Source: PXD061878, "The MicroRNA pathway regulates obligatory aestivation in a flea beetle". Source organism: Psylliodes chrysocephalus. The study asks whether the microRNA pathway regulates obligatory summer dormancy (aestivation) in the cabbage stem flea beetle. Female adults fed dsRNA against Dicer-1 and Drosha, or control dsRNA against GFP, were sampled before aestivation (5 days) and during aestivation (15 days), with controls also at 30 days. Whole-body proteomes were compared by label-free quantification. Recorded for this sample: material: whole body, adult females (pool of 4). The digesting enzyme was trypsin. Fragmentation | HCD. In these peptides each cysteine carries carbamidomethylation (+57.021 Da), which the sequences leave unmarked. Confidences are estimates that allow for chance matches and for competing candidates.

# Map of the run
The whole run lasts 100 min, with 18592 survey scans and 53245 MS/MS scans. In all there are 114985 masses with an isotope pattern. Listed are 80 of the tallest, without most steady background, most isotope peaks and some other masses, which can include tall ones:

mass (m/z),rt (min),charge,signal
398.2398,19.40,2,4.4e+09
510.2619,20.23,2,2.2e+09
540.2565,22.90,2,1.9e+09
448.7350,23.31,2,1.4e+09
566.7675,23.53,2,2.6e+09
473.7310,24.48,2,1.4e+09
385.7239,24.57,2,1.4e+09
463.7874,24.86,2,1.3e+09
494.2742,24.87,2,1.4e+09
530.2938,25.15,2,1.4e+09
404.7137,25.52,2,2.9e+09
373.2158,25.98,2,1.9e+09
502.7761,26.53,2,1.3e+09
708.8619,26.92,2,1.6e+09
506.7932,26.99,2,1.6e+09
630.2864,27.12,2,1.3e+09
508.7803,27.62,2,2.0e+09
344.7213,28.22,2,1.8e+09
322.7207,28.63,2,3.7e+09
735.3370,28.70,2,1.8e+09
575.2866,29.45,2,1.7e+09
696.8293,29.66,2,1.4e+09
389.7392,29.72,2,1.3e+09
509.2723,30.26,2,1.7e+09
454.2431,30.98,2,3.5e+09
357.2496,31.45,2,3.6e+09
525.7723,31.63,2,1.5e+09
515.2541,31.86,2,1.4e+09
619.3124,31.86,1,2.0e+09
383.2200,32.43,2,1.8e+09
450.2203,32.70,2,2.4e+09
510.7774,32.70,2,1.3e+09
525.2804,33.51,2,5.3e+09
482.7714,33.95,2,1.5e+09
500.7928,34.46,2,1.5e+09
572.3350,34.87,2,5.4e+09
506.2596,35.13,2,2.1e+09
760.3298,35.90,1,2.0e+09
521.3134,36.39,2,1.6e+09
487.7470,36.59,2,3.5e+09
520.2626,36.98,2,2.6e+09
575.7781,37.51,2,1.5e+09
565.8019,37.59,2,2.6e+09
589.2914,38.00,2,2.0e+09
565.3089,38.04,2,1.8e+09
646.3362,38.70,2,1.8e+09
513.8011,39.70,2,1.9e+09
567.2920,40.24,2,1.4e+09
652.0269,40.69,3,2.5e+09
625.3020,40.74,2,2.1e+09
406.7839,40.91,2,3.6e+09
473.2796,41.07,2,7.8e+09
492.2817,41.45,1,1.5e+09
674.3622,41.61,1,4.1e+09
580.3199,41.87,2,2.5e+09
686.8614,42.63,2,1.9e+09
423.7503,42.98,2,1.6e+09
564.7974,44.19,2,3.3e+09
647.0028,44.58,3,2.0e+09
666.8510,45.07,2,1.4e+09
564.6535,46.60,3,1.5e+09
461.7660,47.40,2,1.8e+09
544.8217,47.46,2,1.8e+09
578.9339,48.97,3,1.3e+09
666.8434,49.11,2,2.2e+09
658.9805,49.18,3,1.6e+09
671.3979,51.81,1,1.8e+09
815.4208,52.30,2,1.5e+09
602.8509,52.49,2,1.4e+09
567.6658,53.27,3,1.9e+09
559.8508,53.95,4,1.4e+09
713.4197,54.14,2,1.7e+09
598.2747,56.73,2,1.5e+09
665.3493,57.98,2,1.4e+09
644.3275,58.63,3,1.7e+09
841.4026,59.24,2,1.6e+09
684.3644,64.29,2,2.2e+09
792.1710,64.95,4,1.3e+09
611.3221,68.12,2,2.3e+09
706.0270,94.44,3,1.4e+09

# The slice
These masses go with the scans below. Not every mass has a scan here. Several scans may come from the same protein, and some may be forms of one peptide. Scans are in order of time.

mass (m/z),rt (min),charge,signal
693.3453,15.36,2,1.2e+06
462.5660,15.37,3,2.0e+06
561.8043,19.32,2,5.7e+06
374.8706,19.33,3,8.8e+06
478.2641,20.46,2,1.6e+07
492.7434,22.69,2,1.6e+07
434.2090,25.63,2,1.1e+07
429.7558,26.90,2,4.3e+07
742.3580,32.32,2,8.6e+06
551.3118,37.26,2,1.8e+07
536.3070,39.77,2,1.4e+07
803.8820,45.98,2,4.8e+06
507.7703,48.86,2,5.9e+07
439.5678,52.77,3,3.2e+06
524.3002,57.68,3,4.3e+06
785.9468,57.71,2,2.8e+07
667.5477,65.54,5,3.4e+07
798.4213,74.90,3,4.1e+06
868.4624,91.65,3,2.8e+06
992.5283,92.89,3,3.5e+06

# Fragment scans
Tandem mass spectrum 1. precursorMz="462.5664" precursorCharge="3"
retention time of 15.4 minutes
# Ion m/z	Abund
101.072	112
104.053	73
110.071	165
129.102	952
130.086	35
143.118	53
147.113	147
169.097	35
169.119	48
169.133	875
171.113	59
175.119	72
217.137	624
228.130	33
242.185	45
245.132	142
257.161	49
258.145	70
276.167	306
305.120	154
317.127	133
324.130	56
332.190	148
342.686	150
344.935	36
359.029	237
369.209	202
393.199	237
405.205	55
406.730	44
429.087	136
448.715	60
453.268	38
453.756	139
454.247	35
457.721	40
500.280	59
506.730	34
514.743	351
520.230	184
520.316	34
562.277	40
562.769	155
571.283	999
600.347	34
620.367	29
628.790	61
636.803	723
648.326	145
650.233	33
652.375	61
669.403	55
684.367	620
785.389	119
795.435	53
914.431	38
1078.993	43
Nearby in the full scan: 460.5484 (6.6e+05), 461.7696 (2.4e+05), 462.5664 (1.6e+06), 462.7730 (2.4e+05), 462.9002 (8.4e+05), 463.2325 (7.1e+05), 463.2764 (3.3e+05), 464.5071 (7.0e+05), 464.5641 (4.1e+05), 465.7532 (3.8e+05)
Marked peaks:
y1 +R 175.119
y2 +T 276.167
y3 +E 405.205
y4 +D 520.230
y5 +K 648.326
y6 +H 785.389
y6++ 393.199
y7 +E 914.431
y7++ 457.721
y8++ +N 514.743
y9++ +L 571.283
y10++ +M 636.803
b2 +LM 245.132
y7-H2O++ 448.715
y9-H2O++ 562.277
y9-NH3++ 562.769
b4-H2O 454.247
a2 217.137
Imm-M 104.053
Imm-H 110.071
Match: LMLNEHKDETR
P(correct): 0.99
Protein: Uncharacterized protein (PSYICH_LOCUS12297, A0A9P0D835)

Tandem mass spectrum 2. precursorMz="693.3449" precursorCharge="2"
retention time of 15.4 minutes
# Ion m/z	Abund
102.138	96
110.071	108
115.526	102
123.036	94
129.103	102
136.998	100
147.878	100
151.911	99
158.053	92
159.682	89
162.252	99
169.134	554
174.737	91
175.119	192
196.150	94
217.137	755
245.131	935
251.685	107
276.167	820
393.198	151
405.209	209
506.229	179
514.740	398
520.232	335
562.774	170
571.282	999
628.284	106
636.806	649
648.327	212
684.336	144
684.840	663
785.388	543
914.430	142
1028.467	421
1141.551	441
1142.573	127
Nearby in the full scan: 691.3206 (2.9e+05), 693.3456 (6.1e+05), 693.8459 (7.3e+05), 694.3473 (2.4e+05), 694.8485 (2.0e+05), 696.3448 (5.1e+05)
The same neutral mass as scan 1, at another charge and at about the same time. Recurring here: that scan's y4, y5, y6, y6++, y7, y8++, y9++ and y10++.
Marked peaks:
y1 +R 175.119
y2 +T 276.167
y3 +E 405.209
y4 +D 520.232
y5 +K 648.327
y6 +H 785.388
y6++ 393.198
y7 +E 914.430
y8 +N 1028.467
y8++ 514.740
y9 +L 1141.551
y9++ 571.282
y10++ +M 636.806
b2 +LM 245.131
y8-NH3++ 506.229
y9-NH3++ 562.774
y10-NH3++ 628.284
a2 217.137
p-H2O++ 684.336
p-NH3++ 684.840
Imm-H 110.071
Match: LMLNEHKDETR
P(correct): 0.99
Protein: Uncharacterized protein (PSYICH_LOCUS12297, A0A9P0D835)

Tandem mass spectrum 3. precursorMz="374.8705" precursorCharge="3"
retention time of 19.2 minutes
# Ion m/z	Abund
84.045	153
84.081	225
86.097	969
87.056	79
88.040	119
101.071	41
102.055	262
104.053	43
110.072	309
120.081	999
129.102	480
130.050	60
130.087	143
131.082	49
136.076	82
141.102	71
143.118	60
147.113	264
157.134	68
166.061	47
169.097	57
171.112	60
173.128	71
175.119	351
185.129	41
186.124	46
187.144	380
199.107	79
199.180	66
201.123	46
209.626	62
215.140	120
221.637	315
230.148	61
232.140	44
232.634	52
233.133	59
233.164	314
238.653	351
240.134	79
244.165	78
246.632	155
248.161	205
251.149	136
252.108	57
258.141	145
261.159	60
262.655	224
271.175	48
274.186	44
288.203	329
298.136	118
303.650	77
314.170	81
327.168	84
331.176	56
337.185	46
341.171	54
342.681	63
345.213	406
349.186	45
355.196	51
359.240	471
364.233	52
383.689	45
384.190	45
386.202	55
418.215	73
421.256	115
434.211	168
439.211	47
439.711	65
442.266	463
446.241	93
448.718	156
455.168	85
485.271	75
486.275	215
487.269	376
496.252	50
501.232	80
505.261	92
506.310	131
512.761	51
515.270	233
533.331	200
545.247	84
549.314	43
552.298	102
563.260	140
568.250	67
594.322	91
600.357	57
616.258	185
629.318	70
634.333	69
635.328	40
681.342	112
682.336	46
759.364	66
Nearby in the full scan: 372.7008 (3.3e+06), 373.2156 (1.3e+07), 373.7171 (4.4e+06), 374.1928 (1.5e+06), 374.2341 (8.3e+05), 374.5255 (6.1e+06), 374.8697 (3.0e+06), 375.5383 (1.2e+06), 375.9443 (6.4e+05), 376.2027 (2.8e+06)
Marked peaks:
y1 +K 147.113
y2 +T 248.161
y3 +P 345.213
y4 +P 442.266
y4++ 221.637
y7 +GME 759.364
y8++ +H 448.718
y9++ +I 505.261
b3 +LIH 364.233
b4 +G 421.256
b5 +M 552.298
b6 +E 681.342
b6++ 341.171
y1-H2O 129.102
y1-NH3 130.087
y2-H2O 230.148
y8-H2O++ 439.711
y9-H2O++ 496.252
a2 199.180
internal IHGM 439.211
internal HGME 455.168
Imm-E-H2O 84.045
Imm-K-NH3 84.081
Imm-L/I 86.097
Imm-E 102.055
Imm-M 104.053
Imm-H 110.072
Match: LIHGMEPPTK
P(correct): 0.99
Protein: PDZ domain-containing protein (PSYICH_LOCUS8393, A0A9P0D251)

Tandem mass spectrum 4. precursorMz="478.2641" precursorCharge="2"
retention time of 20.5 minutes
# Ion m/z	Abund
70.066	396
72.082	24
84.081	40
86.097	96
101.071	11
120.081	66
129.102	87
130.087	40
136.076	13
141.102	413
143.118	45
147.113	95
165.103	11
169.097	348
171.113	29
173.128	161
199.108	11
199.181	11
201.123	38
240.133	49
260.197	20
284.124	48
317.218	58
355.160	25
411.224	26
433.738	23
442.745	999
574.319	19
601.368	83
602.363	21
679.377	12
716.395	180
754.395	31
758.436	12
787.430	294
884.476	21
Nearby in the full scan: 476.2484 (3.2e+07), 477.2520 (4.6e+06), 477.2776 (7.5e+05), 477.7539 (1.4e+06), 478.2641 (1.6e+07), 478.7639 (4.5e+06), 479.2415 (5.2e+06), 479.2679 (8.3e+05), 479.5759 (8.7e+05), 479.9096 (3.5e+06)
Marked peaks:
y1 +K 147.113
y2 +L 260.197
y3 +G 317.218
y6 +GNI 601.368
y7 +D 716.395
y8 +A 787.430
y9 +P 884.476
y9++ 442.745
b2 +AP 169.097
b3 +A 240.133
b4 +D 355.160
y1-H2O 129.102
y1-NH3 130.087
y9-H2O++ 433.738
a2 141.102
internal IG-CO 143.118
internal IG 171.113
internal PAD 284.124
Imm-P 70.066
Imm-K-NH3 84.081
Imm-L/I 86.097
Match: APADGNIGLK
P(correct): 0.99
Protein: Citrate transport protein (PSYICH_LOCUS4756, A0A9P0CRV4)

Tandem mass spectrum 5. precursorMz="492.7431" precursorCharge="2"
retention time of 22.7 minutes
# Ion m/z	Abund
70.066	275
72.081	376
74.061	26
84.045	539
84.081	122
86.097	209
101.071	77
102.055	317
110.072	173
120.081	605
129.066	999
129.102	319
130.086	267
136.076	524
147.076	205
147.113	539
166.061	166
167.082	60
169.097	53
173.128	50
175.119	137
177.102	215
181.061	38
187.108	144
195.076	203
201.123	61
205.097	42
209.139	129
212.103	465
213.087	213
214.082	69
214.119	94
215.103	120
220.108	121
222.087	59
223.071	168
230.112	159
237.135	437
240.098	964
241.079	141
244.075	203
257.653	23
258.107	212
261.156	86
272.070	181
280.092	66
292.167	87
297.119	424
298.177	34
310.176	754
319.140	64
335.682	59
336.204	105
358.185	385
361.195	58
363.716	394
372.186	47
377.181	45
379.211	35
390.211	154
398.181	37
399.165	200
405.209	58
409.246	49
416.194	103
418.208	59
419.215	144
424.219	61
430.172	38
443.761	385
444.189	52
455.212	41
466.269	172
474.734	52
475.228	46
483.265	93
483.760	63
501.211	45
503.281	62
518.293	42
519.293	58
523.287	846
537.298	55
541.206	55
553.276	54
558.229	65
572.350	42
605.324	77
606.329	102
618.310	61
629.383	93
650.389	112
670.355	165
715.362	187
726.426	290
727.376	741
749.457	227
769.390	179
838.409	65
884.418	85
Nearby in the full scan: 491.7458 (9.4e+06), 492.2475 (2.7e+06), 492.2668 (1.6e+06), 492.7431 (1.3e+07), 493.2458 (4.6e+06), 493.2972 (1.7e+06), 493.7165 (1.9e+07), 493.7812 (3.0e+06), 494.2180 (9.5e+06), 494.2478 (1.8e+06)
Marked peaks:
y1 +K 147.113
y2 +Y 310.176
y3 +V 409.246
y4 +G 466.269
y5 +G 523.287
y6 +F 670.355
y6++ 335.682
y7 +G 727.376
b2 +EQ 258.107
y1-H2O 129.102
y1-NH3 130.086
y2-H2O 292.167
y8-NH3 838.409
b2-H2O 240.098
b2-NH3 241.079
b3-H2O 297.119
b4-H2O 444.189
b5-H2O 501.211
b6-H2O 558.229
a1 102.055
a2 230.112
internal GF-CO 177.102
internal GF 205.097
internal GGV 214.119
internal GFGG 319.140
internal GGVY 377.181
Imm-V 72.081
Imm-E-H2O 84.045
Imm-K-NH3 84.081
Imm-Q 101.071
Imm-F 120.081
Imm-Y 136.076
Match: EQGFGGVYK
P(correct): 0.99
Protein: Citrate transport protein (PSYICH_LOCUS4756, A0A9P0CRV4)
Probably mixed in: VHVILNYK/2 at m/z 493.30, with b2 237.135, b3 336.204, y3 424.219, y5 650.389, y6 749.457

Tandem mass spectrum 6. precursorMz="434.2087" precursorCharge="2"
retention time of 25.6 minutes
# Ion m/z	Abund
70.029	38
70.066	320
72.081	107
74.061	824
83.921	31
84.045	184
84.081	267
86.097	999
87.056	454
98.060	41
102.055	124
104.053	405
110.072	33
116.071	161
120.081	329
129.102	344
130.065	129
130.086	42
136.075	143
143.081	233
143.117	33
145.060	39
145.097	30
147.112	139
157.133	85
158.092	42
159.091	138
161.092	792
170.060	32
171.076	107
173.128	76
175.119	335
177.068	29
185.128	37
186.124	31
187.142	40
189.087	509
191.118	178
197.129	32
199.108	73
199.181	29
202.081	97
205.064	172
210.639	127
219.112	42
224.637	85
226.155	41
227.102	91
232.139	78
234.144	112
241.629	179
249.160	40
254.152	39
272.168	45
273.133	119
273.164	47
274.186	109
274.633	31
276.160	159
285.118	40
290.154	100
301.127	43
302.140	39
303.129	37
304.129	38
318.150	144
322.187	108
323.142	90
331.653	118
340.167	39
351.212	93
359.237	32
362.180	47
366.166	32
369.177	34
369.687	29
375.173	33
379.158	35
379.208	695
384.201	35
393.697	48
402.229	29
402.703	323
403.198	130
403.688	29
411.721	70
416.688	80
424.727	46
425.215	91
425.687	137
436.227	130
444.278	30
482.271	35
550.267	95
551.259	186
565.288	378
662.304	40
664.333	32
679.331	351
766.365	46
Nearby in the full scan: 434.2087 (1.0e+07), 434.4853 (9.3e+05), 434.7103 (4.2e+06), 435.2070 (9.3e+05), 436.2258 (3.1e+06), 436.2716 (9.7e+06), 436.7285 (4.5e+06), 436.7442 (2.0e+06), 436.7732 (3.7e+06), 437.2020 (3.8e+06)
Marked peaks:
y1 +R 175.119
y2 +F 322.187
y3 +G 379.208
y4 +W 565.288
y5 +N 679.331
y5++ 340.167
y6 +S 766.365
b2 +TS 189.087
b3 +N 303.129
y1-NH3 158.092
y3-NH3 362.180
y4-NH3++ 274.633
y5-NH3 662.304
y5-NH3++ 331.653
y6-NH3++ 375.173
b2-H2O 171.076
b3-H2O 285.118
a1 74.061
a2 161.092
Imm-N 87.056
Imm-F 120.081
Imm-W 159.091
Match: TSNWGFR
P(correct): 0.99
Protein: PDZ domain-containing protein (PSYICH_LOCUS8393, A0A9P0D251)

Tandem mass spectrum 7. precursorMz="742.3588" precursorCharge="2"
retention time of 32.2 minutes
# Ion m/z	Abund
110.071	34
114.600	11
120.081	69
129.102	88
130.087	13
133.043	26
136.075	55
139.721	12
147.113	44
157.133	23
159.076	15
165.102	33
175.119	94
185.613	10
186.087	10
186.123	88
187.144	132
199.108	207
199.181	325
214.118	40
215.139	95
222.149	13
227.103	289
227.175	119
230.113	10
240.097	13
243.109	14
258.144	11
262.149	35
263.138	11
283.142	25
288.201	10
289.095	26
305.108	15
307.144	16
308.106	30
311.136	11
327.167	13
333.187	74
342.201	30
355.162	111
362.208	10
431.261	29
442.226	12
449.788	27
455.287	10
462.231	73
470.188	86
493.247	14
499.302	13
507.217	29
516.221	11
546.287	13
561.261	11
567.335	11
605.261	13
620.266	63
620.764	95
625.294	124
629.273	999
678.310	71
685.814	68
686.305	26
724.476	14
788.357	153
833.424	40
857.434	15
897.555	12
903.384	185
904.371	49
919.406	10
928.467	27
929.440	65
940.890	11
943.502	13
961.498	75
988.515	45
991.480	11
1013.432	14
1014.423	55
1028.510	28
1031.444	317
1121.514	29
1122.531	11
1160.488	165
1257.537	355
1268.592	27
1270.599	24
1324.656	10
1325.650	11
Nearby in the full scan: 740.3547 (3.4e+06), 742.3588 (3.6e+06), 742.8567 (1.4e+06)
Marked peaks:
y1 +R 175.119
y2 +S 262.149
y3 +A 333.187
y4 +E 462.231
y5 +Y 625.294
y6 +Y 788.357
y7 +D 903.384
y8 +Q 1031.444
y8++ 516.221
y9 +E 1160.488
y10 +P 1257.537
y10++ 629.273
y11++ +L 685.814
b2 +IL 227.175
y8-H2O 1013.432
y8-NH3 1014.423
y8-H2O++ 507.217
y10-H2O++ 620.266
y10-NH3++ 620.764
a2 199.181
internal AS 159.076
internal PE-CO 199.108
internal PE 227.103
internal PEQ 355.162
internal PEQD 470.188
Imm-Y 136.075
Match: ILPEQDYYEASR
P(correct): 0.99
Protein: PDZ domain-containing protein (PSYICH_LOCUS8393, A0A9P0D251)

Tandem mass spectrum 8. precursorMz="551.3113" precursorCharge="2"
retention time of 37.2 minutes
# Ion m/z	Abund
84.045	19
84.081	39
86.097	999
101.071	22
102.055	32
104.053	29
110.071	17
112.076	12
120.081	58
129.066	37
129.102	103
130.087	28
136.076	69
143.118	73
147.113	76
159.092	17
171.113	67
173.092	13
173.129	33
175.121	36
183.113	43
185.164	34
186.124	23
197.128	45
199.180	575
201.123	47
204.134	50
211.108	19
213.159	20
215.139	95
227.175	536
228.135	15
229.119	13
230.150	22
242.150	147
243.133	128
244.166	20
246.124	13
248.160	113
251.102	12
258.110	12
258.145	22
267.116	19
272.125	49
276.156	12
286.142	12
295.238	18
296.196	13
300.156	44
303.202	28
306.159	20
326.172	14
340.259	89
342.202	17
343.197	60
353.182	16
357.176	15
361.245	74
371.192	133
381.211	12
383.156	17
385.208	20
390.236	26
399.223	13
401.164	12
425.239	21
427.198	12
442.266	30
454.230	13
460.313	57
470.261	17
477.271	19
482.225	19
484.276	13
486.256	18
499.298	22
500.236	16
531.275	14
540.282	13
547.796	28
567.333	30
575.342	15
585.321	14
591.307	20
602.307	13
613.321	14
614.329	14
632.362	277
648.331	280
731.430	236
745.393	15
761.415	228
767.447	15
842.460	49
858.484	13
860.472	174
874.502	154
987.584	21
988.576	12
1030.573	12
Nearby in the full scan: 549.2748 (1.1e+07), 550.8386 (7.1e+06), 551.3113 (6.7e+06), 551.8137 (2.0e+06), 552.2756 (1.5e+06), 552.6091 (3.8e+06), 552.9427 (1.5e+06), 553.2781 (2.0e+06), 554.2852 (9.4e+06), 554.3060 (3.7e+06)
Marked peaks:
y1 +K 147.113
y2 +T 248.160
y3 +I 361.245
y4 +V 460.313
y5 +D 575.342
y6 +G 632.362
y7 +V 731.430
y8 +E 860.472
y10 +GL 1030.573
b2 +AG 129.066
b3 +L 242.150
b4 +E 371.192
b5 +V 470.261
y1-H2O 129.102
y1-NH3 130.087
y2-H2O 230.150
y8-H2O 842.460
b4-H2O 353.182
a2 101.071
a4 343.197
a5 442.266
internal VGD 272.125
internal EVG 286.142
internal GLE 300.156
internal LEV 342.202
internal GDVI 385.208
internal GLEV 399.223
internal EVGD 401.164
Imm-E-H2O 84.045
Imm-K-NH3 84.081
Imm-L/I 86.097
Imm-E 102.055
Match: AGLEVGDVITK
P(correct): 0.99
Protein: PDZ domain-containing protein (PSYICH_LOCUS8393, A0A9P0D251)

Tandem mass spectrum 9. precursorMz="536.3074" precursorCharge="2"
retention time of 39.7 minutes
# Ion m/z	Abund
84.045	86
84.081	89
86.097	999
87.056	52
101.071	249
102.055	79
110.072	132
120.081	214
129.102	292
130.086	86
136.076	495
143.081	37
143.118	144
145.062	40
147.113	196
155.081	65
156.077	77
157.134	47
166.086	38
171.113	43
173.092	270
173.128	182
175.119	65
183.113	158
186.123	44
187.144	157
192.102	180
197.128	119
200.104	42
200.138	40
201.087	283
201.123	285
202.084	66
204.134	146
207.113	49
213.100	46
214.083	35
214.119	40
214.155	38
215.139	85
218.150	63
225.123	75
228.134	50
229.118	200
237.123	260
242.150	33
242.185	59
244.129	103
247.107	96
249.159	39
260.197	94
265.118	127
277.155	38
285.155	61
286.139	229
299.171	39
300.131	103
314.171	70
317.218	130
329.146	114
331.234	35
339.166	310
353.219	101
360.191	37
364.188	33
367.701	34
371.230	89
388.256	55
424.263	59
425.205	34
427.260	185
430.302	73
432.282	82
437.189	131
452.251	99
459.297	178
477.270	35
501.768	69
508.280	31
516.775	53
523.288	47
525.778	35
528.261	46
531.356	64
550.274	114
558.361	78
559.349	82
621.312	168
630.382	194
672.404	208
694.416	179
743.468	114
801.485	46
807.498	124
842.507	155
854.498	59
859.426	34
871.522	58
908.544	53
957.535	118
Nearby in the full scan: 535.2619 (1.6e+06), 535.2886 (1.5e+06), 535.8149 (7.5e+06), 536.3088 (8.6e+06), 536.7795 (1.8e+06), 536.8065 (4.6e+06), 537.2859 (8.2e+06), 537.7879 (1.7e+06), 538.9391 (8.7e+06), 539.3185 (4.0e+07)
Marked peaks:
y1 +K 147.113
y2 +G 204.134
y3 +L 317.218
y4 +I 430.302
y5 +E 559.349
y6 +A 630.382
y7 +L 743.468
y8 +Q 871.522
b2 +AE 201.087
b3 +Q 329.146
y1-H2O 129.102
y1-NH3 130.086
y2-H2O 186.123
y8-NH3 854.498
y8-H2O++ 427.260
b4-NH3 425.205
a2 173.092
internal LAE 314.171
Imm-E-H2O 84.045
Imm-K-NH3 84.081
Imm-L/I 86.097
Imm-Q 101.071
Imm-E 102.055
Match: AEQLAEILGK
P(correct): 0.99
Protein: PDZ domain-containing protein (PSYICH_LOCUS8393, A0A9P0D251)
Probably mixed in: LDGLNVAQLK/2 at m/z 535.81, with b2 229.118, y2 260.197, b3 286.139, y3 388.256, y5 558.361, y6 672.404, y8 842.507, y9 957.535

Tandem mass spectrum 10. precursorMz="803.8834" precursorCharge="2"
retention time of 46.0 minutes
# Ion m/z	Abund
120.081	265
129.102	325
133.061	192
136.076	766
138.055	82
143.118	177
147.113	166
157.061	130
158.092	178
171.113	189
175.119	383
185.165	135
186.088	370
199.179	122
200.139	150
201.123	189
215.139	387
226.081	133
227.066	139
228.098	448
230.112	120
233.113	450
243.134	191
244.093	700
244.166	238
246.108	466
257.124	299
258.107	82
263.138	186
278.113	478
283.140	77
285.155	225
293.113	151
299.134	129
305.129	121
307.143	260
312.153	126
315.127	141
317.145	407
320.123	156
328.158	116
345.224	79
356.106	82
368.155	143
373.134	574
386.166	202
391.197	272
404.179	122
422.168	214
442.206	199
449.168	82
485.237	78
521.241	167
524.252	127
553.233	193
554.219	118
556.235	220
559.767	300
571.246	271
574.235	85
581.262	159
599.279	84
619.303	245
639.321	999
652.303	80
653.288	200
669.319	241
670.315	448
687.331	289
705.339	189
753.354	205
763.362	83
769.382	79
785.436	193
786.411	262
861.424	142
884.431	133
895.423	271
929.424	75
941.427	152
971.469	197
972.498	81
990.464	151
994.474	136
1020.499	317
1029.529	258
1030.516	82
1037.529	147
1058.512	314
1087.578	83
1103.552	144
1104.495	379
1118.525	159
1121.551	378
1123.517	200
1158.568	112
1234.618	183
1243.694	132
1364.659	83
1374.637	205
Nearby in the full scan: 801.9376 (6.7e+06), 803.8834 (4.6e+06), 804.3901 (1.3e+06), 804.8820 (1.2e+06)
Marked peaks:
y1 +K 147.113
y2 +C 307.143
y3 +D 422.168
y4 +V 521.241
y6 +EI 763.362
y9 +GTV 1020.499
y10 +T 1121.551
y11 +L 1234.618
b2 +DQ 244.093
b3 +E 373.134
y1-H2O 129.102
y10-H2O 1103.552
b2-H2O 226.081
b2-NH3 227.066
b3-NH3 356.106
Match: DQELTGTVEIVDCK
P(correct): 0.99
Protein: Acyltransferase 3 domain-containing protein (PSYICH_LOCUS7942, A0A9P0CVX9)

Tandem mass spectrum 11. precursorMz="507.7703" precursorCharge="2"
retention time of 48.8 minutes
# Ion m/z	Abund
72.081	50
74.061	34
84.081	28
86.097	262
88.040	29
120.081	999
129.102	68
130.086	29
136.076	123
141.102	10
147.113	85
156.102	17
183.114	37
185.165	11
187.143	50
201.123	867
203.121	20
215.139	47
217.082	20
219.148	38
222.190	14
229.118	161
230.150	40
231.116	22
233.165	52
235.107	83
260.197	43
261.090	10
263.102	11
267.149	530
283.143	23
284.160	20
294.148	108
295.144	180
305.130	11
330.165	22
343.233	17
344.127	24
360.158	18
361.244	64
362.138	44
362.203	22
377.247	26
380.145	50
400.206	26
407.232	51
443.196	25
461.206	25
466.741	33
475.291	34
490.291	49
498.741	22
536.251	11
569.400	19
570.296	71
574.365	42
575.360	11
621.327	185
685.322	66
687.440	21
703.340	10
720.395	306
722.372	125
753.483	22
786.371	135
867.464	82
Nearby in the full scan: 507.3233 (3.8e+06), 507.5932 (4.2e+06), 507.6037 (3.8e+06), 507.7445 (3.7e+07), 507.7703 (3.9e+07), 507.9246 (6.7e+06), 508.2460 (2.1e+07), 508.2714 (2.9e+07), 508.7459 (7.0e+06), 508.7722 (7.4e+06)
Marked peaks:
y1 +K 147.113
y2 +L 260.197
y3 +T 361.244
y4 +E 490.291
y5 +M 621.327
y6 +V 720.395
y7 +F 867.464
b2 +FF 295.144
y1-H2O 129.102
y1-NH3 130.086
y3-H2O 343.233
a2 267.149
internal TL-CO 187.143
internal VM-CO 203.121
internal TL 215.139
internal VM 231.116
internal ME 261.090
internal MET-H2O 344.127
internal VME 360.158
internal MET 362.138
internal VMET 461.206
Imm-V 72.081
Imm-T 74.061
Imm-K-NH3 84.081
Imm-L/I 86.097
Imm-F 120.081
Match: FFVMETLK
P(correct): 0.99
Protein: Citrate transport protein (PSYICH_LOCUS4756, A0A9P0CRV4)

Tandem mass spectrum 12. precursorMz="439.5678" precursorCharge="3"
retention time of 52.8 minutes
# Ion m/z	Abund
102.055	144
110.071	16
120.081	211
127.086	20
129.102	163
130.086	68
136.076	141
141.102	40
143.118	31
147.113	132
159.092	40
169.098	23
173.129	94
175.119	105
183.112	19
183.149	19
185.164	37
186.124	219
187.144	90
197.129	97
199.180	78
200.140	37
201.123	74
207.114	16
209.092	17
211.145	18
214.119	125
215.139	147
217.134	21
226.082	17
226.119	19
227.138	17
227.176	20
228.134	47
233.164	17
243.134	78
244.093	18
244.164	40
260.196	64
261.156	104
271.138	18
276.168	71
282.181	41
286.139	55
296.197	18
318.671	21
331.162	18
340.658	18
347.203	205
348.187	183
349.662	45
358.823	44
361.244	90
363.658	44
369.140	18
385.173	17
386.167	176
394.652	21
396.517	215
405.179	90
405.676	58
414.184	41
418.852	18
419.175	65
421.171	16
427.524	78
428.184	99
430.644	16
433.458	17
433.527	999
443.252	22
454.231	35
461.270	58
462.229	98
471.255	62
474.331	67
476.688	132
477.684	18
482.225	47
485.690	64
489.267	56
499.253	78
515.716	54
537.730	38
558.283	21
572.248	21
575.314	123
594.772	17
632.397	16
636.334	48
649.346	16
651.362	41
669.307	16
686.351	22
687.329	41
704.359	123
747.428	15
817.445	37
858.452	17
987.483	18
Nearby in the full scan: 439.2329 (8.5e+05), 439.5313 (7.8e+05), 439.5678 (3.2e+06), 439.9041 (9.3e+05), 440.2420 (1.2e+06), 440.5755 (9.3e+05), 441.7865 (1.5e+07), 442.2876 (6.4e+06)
Marked peaks:
y1 +K 147.113
y2 +N 261.156
y3 +S 348.187
y4 +L 461.270
y5 +N 575.314
y6 +E 704.359
y7 +L 817.445
b2 +NV 214.119
b3 +G 271.138
b4 +D 386.167
b5 +I 499.253
y1-H2O 129.102
y1-NH3 130.086
y3-NH3 331.162
y5-NH3 558.283
y6-H2O 686.351
y6-NH3 687.329
b4-NH3 369.140
b5-NH3 482.225
a2 186.124
a5 471.255
internal GDI 286.139
Imm-E 102.055
Match: NVGDILENLSNK at M+1
P(correct): 0.99
Protein: Uncharacterized protein (PSYICH_LOCUS12297, A0A9P0D835)

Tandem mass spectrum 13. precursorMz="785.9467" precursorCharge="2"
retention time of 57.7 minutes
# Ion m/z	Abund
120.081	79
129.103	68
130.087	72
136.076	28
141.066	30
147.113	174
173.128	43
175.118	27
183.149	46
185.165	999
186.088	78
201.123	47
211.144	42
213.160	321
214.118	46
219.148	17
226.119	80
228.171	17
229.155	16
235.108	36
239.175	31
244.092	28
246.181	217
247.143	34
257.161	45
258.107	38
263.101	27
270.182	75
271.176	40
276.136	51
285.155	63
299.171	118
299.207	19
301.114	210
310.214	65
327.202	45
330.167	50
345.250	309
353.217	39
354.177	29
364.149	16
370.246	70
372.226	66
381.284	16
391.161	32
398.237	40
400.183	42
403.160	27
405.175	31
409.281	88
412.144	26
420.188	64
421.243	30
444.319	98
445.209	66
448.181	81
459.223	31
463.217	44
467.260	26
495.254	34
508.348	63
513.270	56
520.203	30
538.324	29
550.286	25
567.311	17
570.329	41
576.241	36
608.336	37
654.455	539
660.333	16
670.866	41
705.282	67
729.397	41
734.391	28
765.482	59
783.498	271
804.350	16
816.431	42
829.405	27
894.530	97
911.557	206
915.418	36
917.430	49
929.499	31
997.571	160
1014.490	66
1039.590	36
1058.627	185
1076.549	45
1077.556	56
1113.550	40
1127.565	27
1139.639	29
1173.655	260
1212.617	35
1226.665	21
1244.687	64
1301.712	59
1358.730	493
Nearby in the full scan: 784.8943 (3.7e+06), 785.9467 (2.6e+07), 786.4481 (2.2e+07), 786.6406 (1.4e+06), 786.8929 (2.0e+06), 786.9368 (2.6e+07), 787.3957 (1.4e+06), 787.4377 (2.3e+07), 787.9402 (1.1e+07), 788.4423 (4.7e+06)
Marked peaks:
y1 +K 147.113
y2 +V 246.181
y3 +V 345.250
y4 +V 444.319
y6 +PL 654.455
y7 +E 783.498
y8 +Q 911.557
y9 +F 1058.627
y10 +D 1173.655
y11 +A 1244.687
y12 +G 1301.712
y13 +G 1358.730
y14++ +V 729.397
b2 +LV 213.160
b3 +G 270.182
b4 +G 327.202
b5 +A 398.237
b6 +D 513.270
b7 +F 660.333
b9 +QE 917.430
b10 +P 1014.490
b11 +L 1127.565
y1-H2O 129.103
y1-NH3 130.087
y2-H2O 228.171
y2-NH3 229.155
y7-H2O 765.482
y8-NH3 894.530
y13-H2O++ 670.866
b6-H2O 495.254
a2 185.165
a4 299.207
a5 370.246
internal PL-CO 183.149
internal GGA 186.088
internal PL 211.144
internal VGG 214.118
internal DF-CO 235.108
internal GAD 244.092
internal QE 258.107
internal DF 263.101
internal FQ 276.136
internal VGGA 285.155
internal GGAD 301.114
internal PLV 310.214
internal DFQ 391.161
internal FQE 405.175
internal PLVV 409.281
internal PLVVV 508.348
internal DFQE 520.203
Imm-F 120.081
Match: LVGGADFQEPLVVVK
P(correct): 0.99
Protein: PDZ domain-containing protein (PSYICH_LOCUS8393, A0A9P0D251)

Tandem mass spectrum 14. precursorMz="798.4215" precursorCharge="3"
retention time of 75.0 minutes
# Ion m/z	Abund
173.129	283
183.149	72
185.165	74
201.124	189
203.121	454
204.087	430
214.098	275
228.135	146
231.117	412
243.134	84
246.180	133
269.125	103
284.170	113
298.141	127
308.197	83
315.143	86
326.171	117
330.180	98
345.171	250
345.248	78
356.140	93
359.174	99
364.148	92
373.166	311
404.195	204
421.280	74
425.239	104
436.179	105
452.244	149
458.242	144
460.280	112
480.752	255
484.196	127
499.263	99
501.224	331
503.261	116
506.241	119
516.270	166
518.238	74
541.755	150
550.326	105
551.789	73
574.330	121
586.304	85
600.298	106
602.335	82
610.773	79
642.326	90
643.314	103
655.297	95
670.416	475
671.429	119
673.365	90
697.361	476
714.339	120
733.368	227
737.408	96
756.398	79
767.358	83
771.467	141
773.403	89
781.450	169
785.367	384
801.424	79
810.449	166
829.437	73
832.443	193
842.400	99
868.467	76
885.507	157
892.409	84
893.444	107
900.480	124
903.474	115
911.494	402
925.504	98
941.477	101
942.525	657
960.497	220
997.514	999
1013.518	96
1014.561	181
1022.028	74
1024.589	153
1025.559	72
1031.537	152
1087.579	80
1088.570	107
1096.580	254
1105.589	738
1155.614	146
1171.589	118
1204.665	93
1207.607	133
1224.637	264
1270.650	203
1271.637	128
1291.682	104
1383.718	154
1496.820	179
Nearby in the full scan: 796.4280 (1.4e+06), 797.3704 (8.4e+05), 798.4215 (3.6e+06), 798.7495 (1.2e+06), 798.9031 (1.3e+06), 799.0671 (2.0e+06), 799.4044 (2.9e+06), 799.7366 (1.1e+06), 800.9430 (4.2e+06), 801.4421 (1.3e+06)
Marked peaks:
y2 +VK 246.180
y3 +V 345.248
y3++ 173.129
y4 +D 460.280
y6 +PI 670.416
y7 +T 771.467
y8 +N 885.507
y9 +G 942.525
y10 +Y 1105.589
y11 +V 1204.665
y12 +S 1291.682
b2 +MV 231.117
b3 +V 330.180
b5 +GA 458.242
b8 +FGA 733.368
b9 +V 832.443
b10 +A 903.474
b11 +G 960.497
b12 +A 1031.537
y8-NH3 868.467
y9-NH3 925.504
y10-H2O 1087.579
y10-NH3 1088.570
y13-NH3++ 673.365
b12-H2O 1013.518
b14-H2O 1171.589
b15-H2O 1270.650
a2 203.121
internal VGA 228.135
internal PID 326.171
internal PIDV 425.239
internal YGNT 436.179
Match: MVVGAFGAVAGAASVYGNTPIDVVK
P(correct): 0.99
Protein: Citrate transport protein (PSYICH_LOCUS4756, A0A9P0CRV4)
Probably mixed in: WWQVPYYWAGIK/2 at m/z 798.91, with b2 373.166, b3 501.224, y8 997.514, y9 1096.580, y10 1224.637

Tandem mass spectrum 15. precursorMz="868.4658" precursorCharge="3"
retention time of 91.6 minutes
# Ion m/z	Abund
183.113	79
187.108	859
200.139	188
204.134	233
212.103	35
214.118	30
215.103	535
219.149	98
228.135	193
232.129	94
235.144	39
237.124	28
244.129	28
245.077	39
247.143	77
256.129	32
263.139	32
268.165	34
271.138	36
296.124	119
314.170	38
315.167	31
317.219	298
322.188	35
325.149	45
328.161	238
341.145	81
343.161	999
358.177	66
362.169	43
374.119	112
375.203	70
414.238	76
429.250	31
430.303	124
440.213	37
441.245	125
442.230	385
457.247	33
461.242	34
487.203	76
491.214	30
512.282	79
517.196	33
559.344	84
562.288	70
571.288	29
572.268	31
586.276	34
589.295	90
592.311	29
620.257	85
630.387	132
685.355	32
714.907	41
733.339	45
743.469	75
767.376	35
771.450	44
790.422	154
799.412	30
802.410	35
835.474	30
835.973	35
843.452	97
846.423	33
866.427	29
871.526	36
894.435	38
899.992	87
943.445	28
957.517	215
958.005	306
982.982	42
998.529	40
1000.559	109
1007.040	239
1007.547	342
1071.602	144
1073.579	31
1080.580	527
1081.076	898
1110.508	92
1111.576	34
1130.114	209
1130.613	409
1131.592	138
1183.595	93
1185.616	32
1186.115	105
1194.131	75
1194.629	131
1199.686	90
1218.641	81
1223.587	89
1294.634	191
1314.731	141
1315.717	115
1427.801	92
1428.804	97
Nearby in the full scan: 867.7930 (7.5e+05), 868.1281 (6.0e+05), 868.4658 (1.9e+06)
Marked peaks:
y2 +GK 204.134
y3 +L 317.219
y4 +I 430.303
y5 +E 559.344
y6 +A 630.387
y7 +L 743.469
y8 +Q 871.526
y9 +E 1000.559
y10 +A 1071.602
y11 +K 1199.686
y12 +D 1314.731
y13 +I 1427.801
y15++ +EI 835.474
y16++ +E 899.992
y17++ +D 957.517
y18++ +V 1007.040
y19++ +F 1080.580
y20++ +V 1130.114
y21++ +Q 1194.131
b2 +DV 215.103
b3 +Q 343.161
b4 +V 442.230
b5 +F 589.295
y18-NH3++ 998.529
y21-NH3++ 1185.616
b3-H2O 325.149
b5-H2O 571.288
b5-NH3 572.268
a2 187.108
a3 315.167
a4 414.238
internal KA 200.139
internal VF-CO 219.149
internal VQ 228.135
internal DK 244.129
internal DE 245.077
internal VF 247.143
internal LAE 314.170
internal FVD 362.169
internal DEE 374.119
internal QVF 375.203
internal VFVD 461.242
internal DEEI 487.203
internal FVDE 491.214
y15++ 13C 835.973
y18++ 13C 1007.547
y19++ 13C 1081.076
y20++ 13C 1130.613
y21-NH3++ 13C 1186.115
y21++ 13C 1194.629
y13 13C 1428.804
Match: DVQVFVDEEIIDKAEQLAEILGK at M+2
P(correct): 0.99
Protein: PDZ domain-containing protein (PSYICH_LOCUS8393, A0A9P0D251)

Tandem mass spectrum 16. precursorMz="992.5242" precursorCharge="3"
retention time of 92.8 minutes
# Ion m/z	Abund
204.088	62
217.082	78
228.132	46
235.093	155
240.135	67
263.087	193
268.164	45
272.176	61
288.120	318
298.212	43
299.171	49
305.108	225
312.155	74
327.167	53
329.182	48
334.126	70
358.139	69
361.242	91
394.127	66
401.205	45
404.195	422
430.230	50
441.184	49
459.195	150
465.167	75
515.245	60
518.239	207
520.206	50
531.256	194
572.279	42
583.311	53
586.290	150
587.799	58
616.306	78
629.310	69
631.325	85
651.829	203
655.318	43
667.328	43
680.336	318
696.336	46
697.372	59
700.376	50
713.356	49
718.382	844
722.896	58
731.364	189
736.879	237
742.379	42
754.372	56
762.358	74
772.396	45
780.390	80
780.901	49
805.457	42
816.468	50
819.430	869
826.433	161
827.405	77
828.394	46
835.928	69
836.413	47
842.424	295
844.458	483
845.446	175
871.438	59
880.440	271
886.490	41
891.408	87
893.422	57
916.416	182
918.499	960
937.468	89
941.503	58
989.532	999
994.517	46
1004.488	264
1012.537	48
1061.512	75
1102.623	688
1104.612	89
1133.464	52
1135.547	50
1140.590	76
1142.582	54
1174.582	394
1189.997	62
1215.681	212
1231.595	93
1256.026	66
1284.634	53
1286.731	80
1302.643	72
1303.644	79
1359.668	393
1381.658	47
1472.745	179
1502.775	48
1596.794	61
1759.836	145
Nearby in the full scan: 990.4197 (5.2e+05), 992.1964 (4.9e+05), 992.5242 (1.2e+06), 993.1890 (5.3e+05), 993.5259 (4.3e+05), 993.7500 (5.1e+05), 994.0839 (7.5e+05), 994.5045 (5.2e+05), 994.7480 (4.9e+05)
Marked peaks:
y3 +TIK 361.242
y6 +PME 718.382
y7 +T 819.430
y8 +V 918.499
y9 +A 989.532
y10 +L 1102.623
y11 +I 1215.681
y12 +A 1286.731
b5 531.256
b7 +SL 731.364
b8 +I 844.458
b9 +C 1004.488
b10 +G 1061.512
b11 +L 1174.582
b12 +G 1231.595
b13 +A 1302.643
b14 +G 1359.668
b15 +I 1472.745
b18 +SEA 1759.836
y6-H2O 700.376
y7-H2O++ 401.205
b7-H2O 713.356
b8-H2O 826.433
b13-H2O 1284.634
internal SE 217.082
internal GLG 228.132
internal SEA 288.120
internal AIL 298.212
internal GLGA 299.171
internal PTQ 327.167
internal QSL 329.182
internal PME 358.139
internal TQSL 430.230
b13 13C 1303.644
Match: FGPTQSLICGLGAGISEAILAVTPMETIK at M+1
P(correct): 0.99
Protein: a variant or close relative of Citrate transport protein (PSYICH_LOCUS4756, A0A9P0CRV4)

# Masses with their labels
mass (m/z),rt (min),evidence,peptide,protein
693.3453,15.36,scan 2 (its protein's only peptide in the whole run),LMLNEHKDETR,Uncharacterized protein (A0A9P0D835) (rests on one peptide)
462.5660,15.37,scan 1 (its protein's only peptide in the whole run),LMLNEHKDETR,Uncharacterized protein (A0A9P0D835) (rests on one peptide)
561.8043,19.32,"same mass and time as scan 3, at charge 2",LIHGMEPPTK,PDZ domain-containing protein (A0A9P0D251)
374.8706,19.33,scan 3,LIHGMEPPTK,PDZ domain-containing protein (A0A9P0D251)
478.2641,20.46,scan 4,APADGNIGLK,Citrate transport protein (A0A9P0CRV4)
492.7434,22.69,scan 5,EQGFGGVYK,Citrate transport protein (A0A9P0CRV4)
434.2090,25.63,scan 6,TSNWGFR,PDZ domain-containing protein (A0A9P0D251)
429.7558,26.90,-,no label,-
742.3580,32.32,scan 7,ILPEQDYYEASR,PDZ domain-containing protein (A0A9P0D251)
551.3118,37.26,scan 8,AGLEVGDVITK,PDZ domain-containing protein (A0A9P0D251)
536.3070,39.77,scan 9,AEQLAEILGK,PDZ domain-containing protein (A0A9P0D251)
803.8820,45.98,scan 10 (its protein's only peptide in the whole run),DQELTGTVEIVDCK,Acyltransferase 3 domain-containing protein (A0A9P0CVX9) (rests on one peptide)
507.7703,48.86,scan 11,FFVMETLK,Citrate transport protein (A0A9P0CRV4)
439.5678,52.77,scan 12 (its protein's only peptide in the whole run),NVGDILENLSNK at M+1,Uncharacterized protein (A0A9P0D835) (rests on one peptide)
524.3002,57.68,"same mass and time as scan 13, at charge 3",LVGGADFQEPLVVVK,PDZ domain-containing protein (A0A9P0D251)
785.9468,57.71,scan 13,LVGGADFQEPLVVVK,PDZ domain-containing protein (A0A9P0D251)
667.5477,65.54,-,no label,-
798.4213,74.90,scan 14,MVVGAFGAVAGAASVYGNTPIDVVK,Citrate transport protein (A0A9P0CRV4)
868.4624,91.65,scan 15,DVQVFVDEEIIDKAEQLAEILGK at M+2,PDZ domain-containing protein (A0A9P0D251)
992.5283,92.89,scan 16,FGPTQSLICGLGAGISEAILAVTPMETIK at M+1,a variant or close relative of Citrate transport protein (A0A9P0CRV4)

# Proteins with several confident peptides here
- Scans 1, 2 and 12: 2 peptides of Uncharacterized protein (PSYICH_LOCUS12297, A0A9P0D835). These scans cover residues 57-68 and 136-146 of its 280 residues.
- Scans 3, 6, 7, 8, 9, 13 and 15: 7 peptides of PDZ domain-containing protein (PSYICH_LOCUS8393, A0A9P0D251). These scans cover residues 13-34, 44-54, 105-127, 541-550 and 559-570 of its 573 residues.
- Scans 4, 5, 11, 14 and 16: 5 peptides of Citrate transport protein (PSYICH_LOCUS4756, A0A9P0CRV4) or of its close relatives.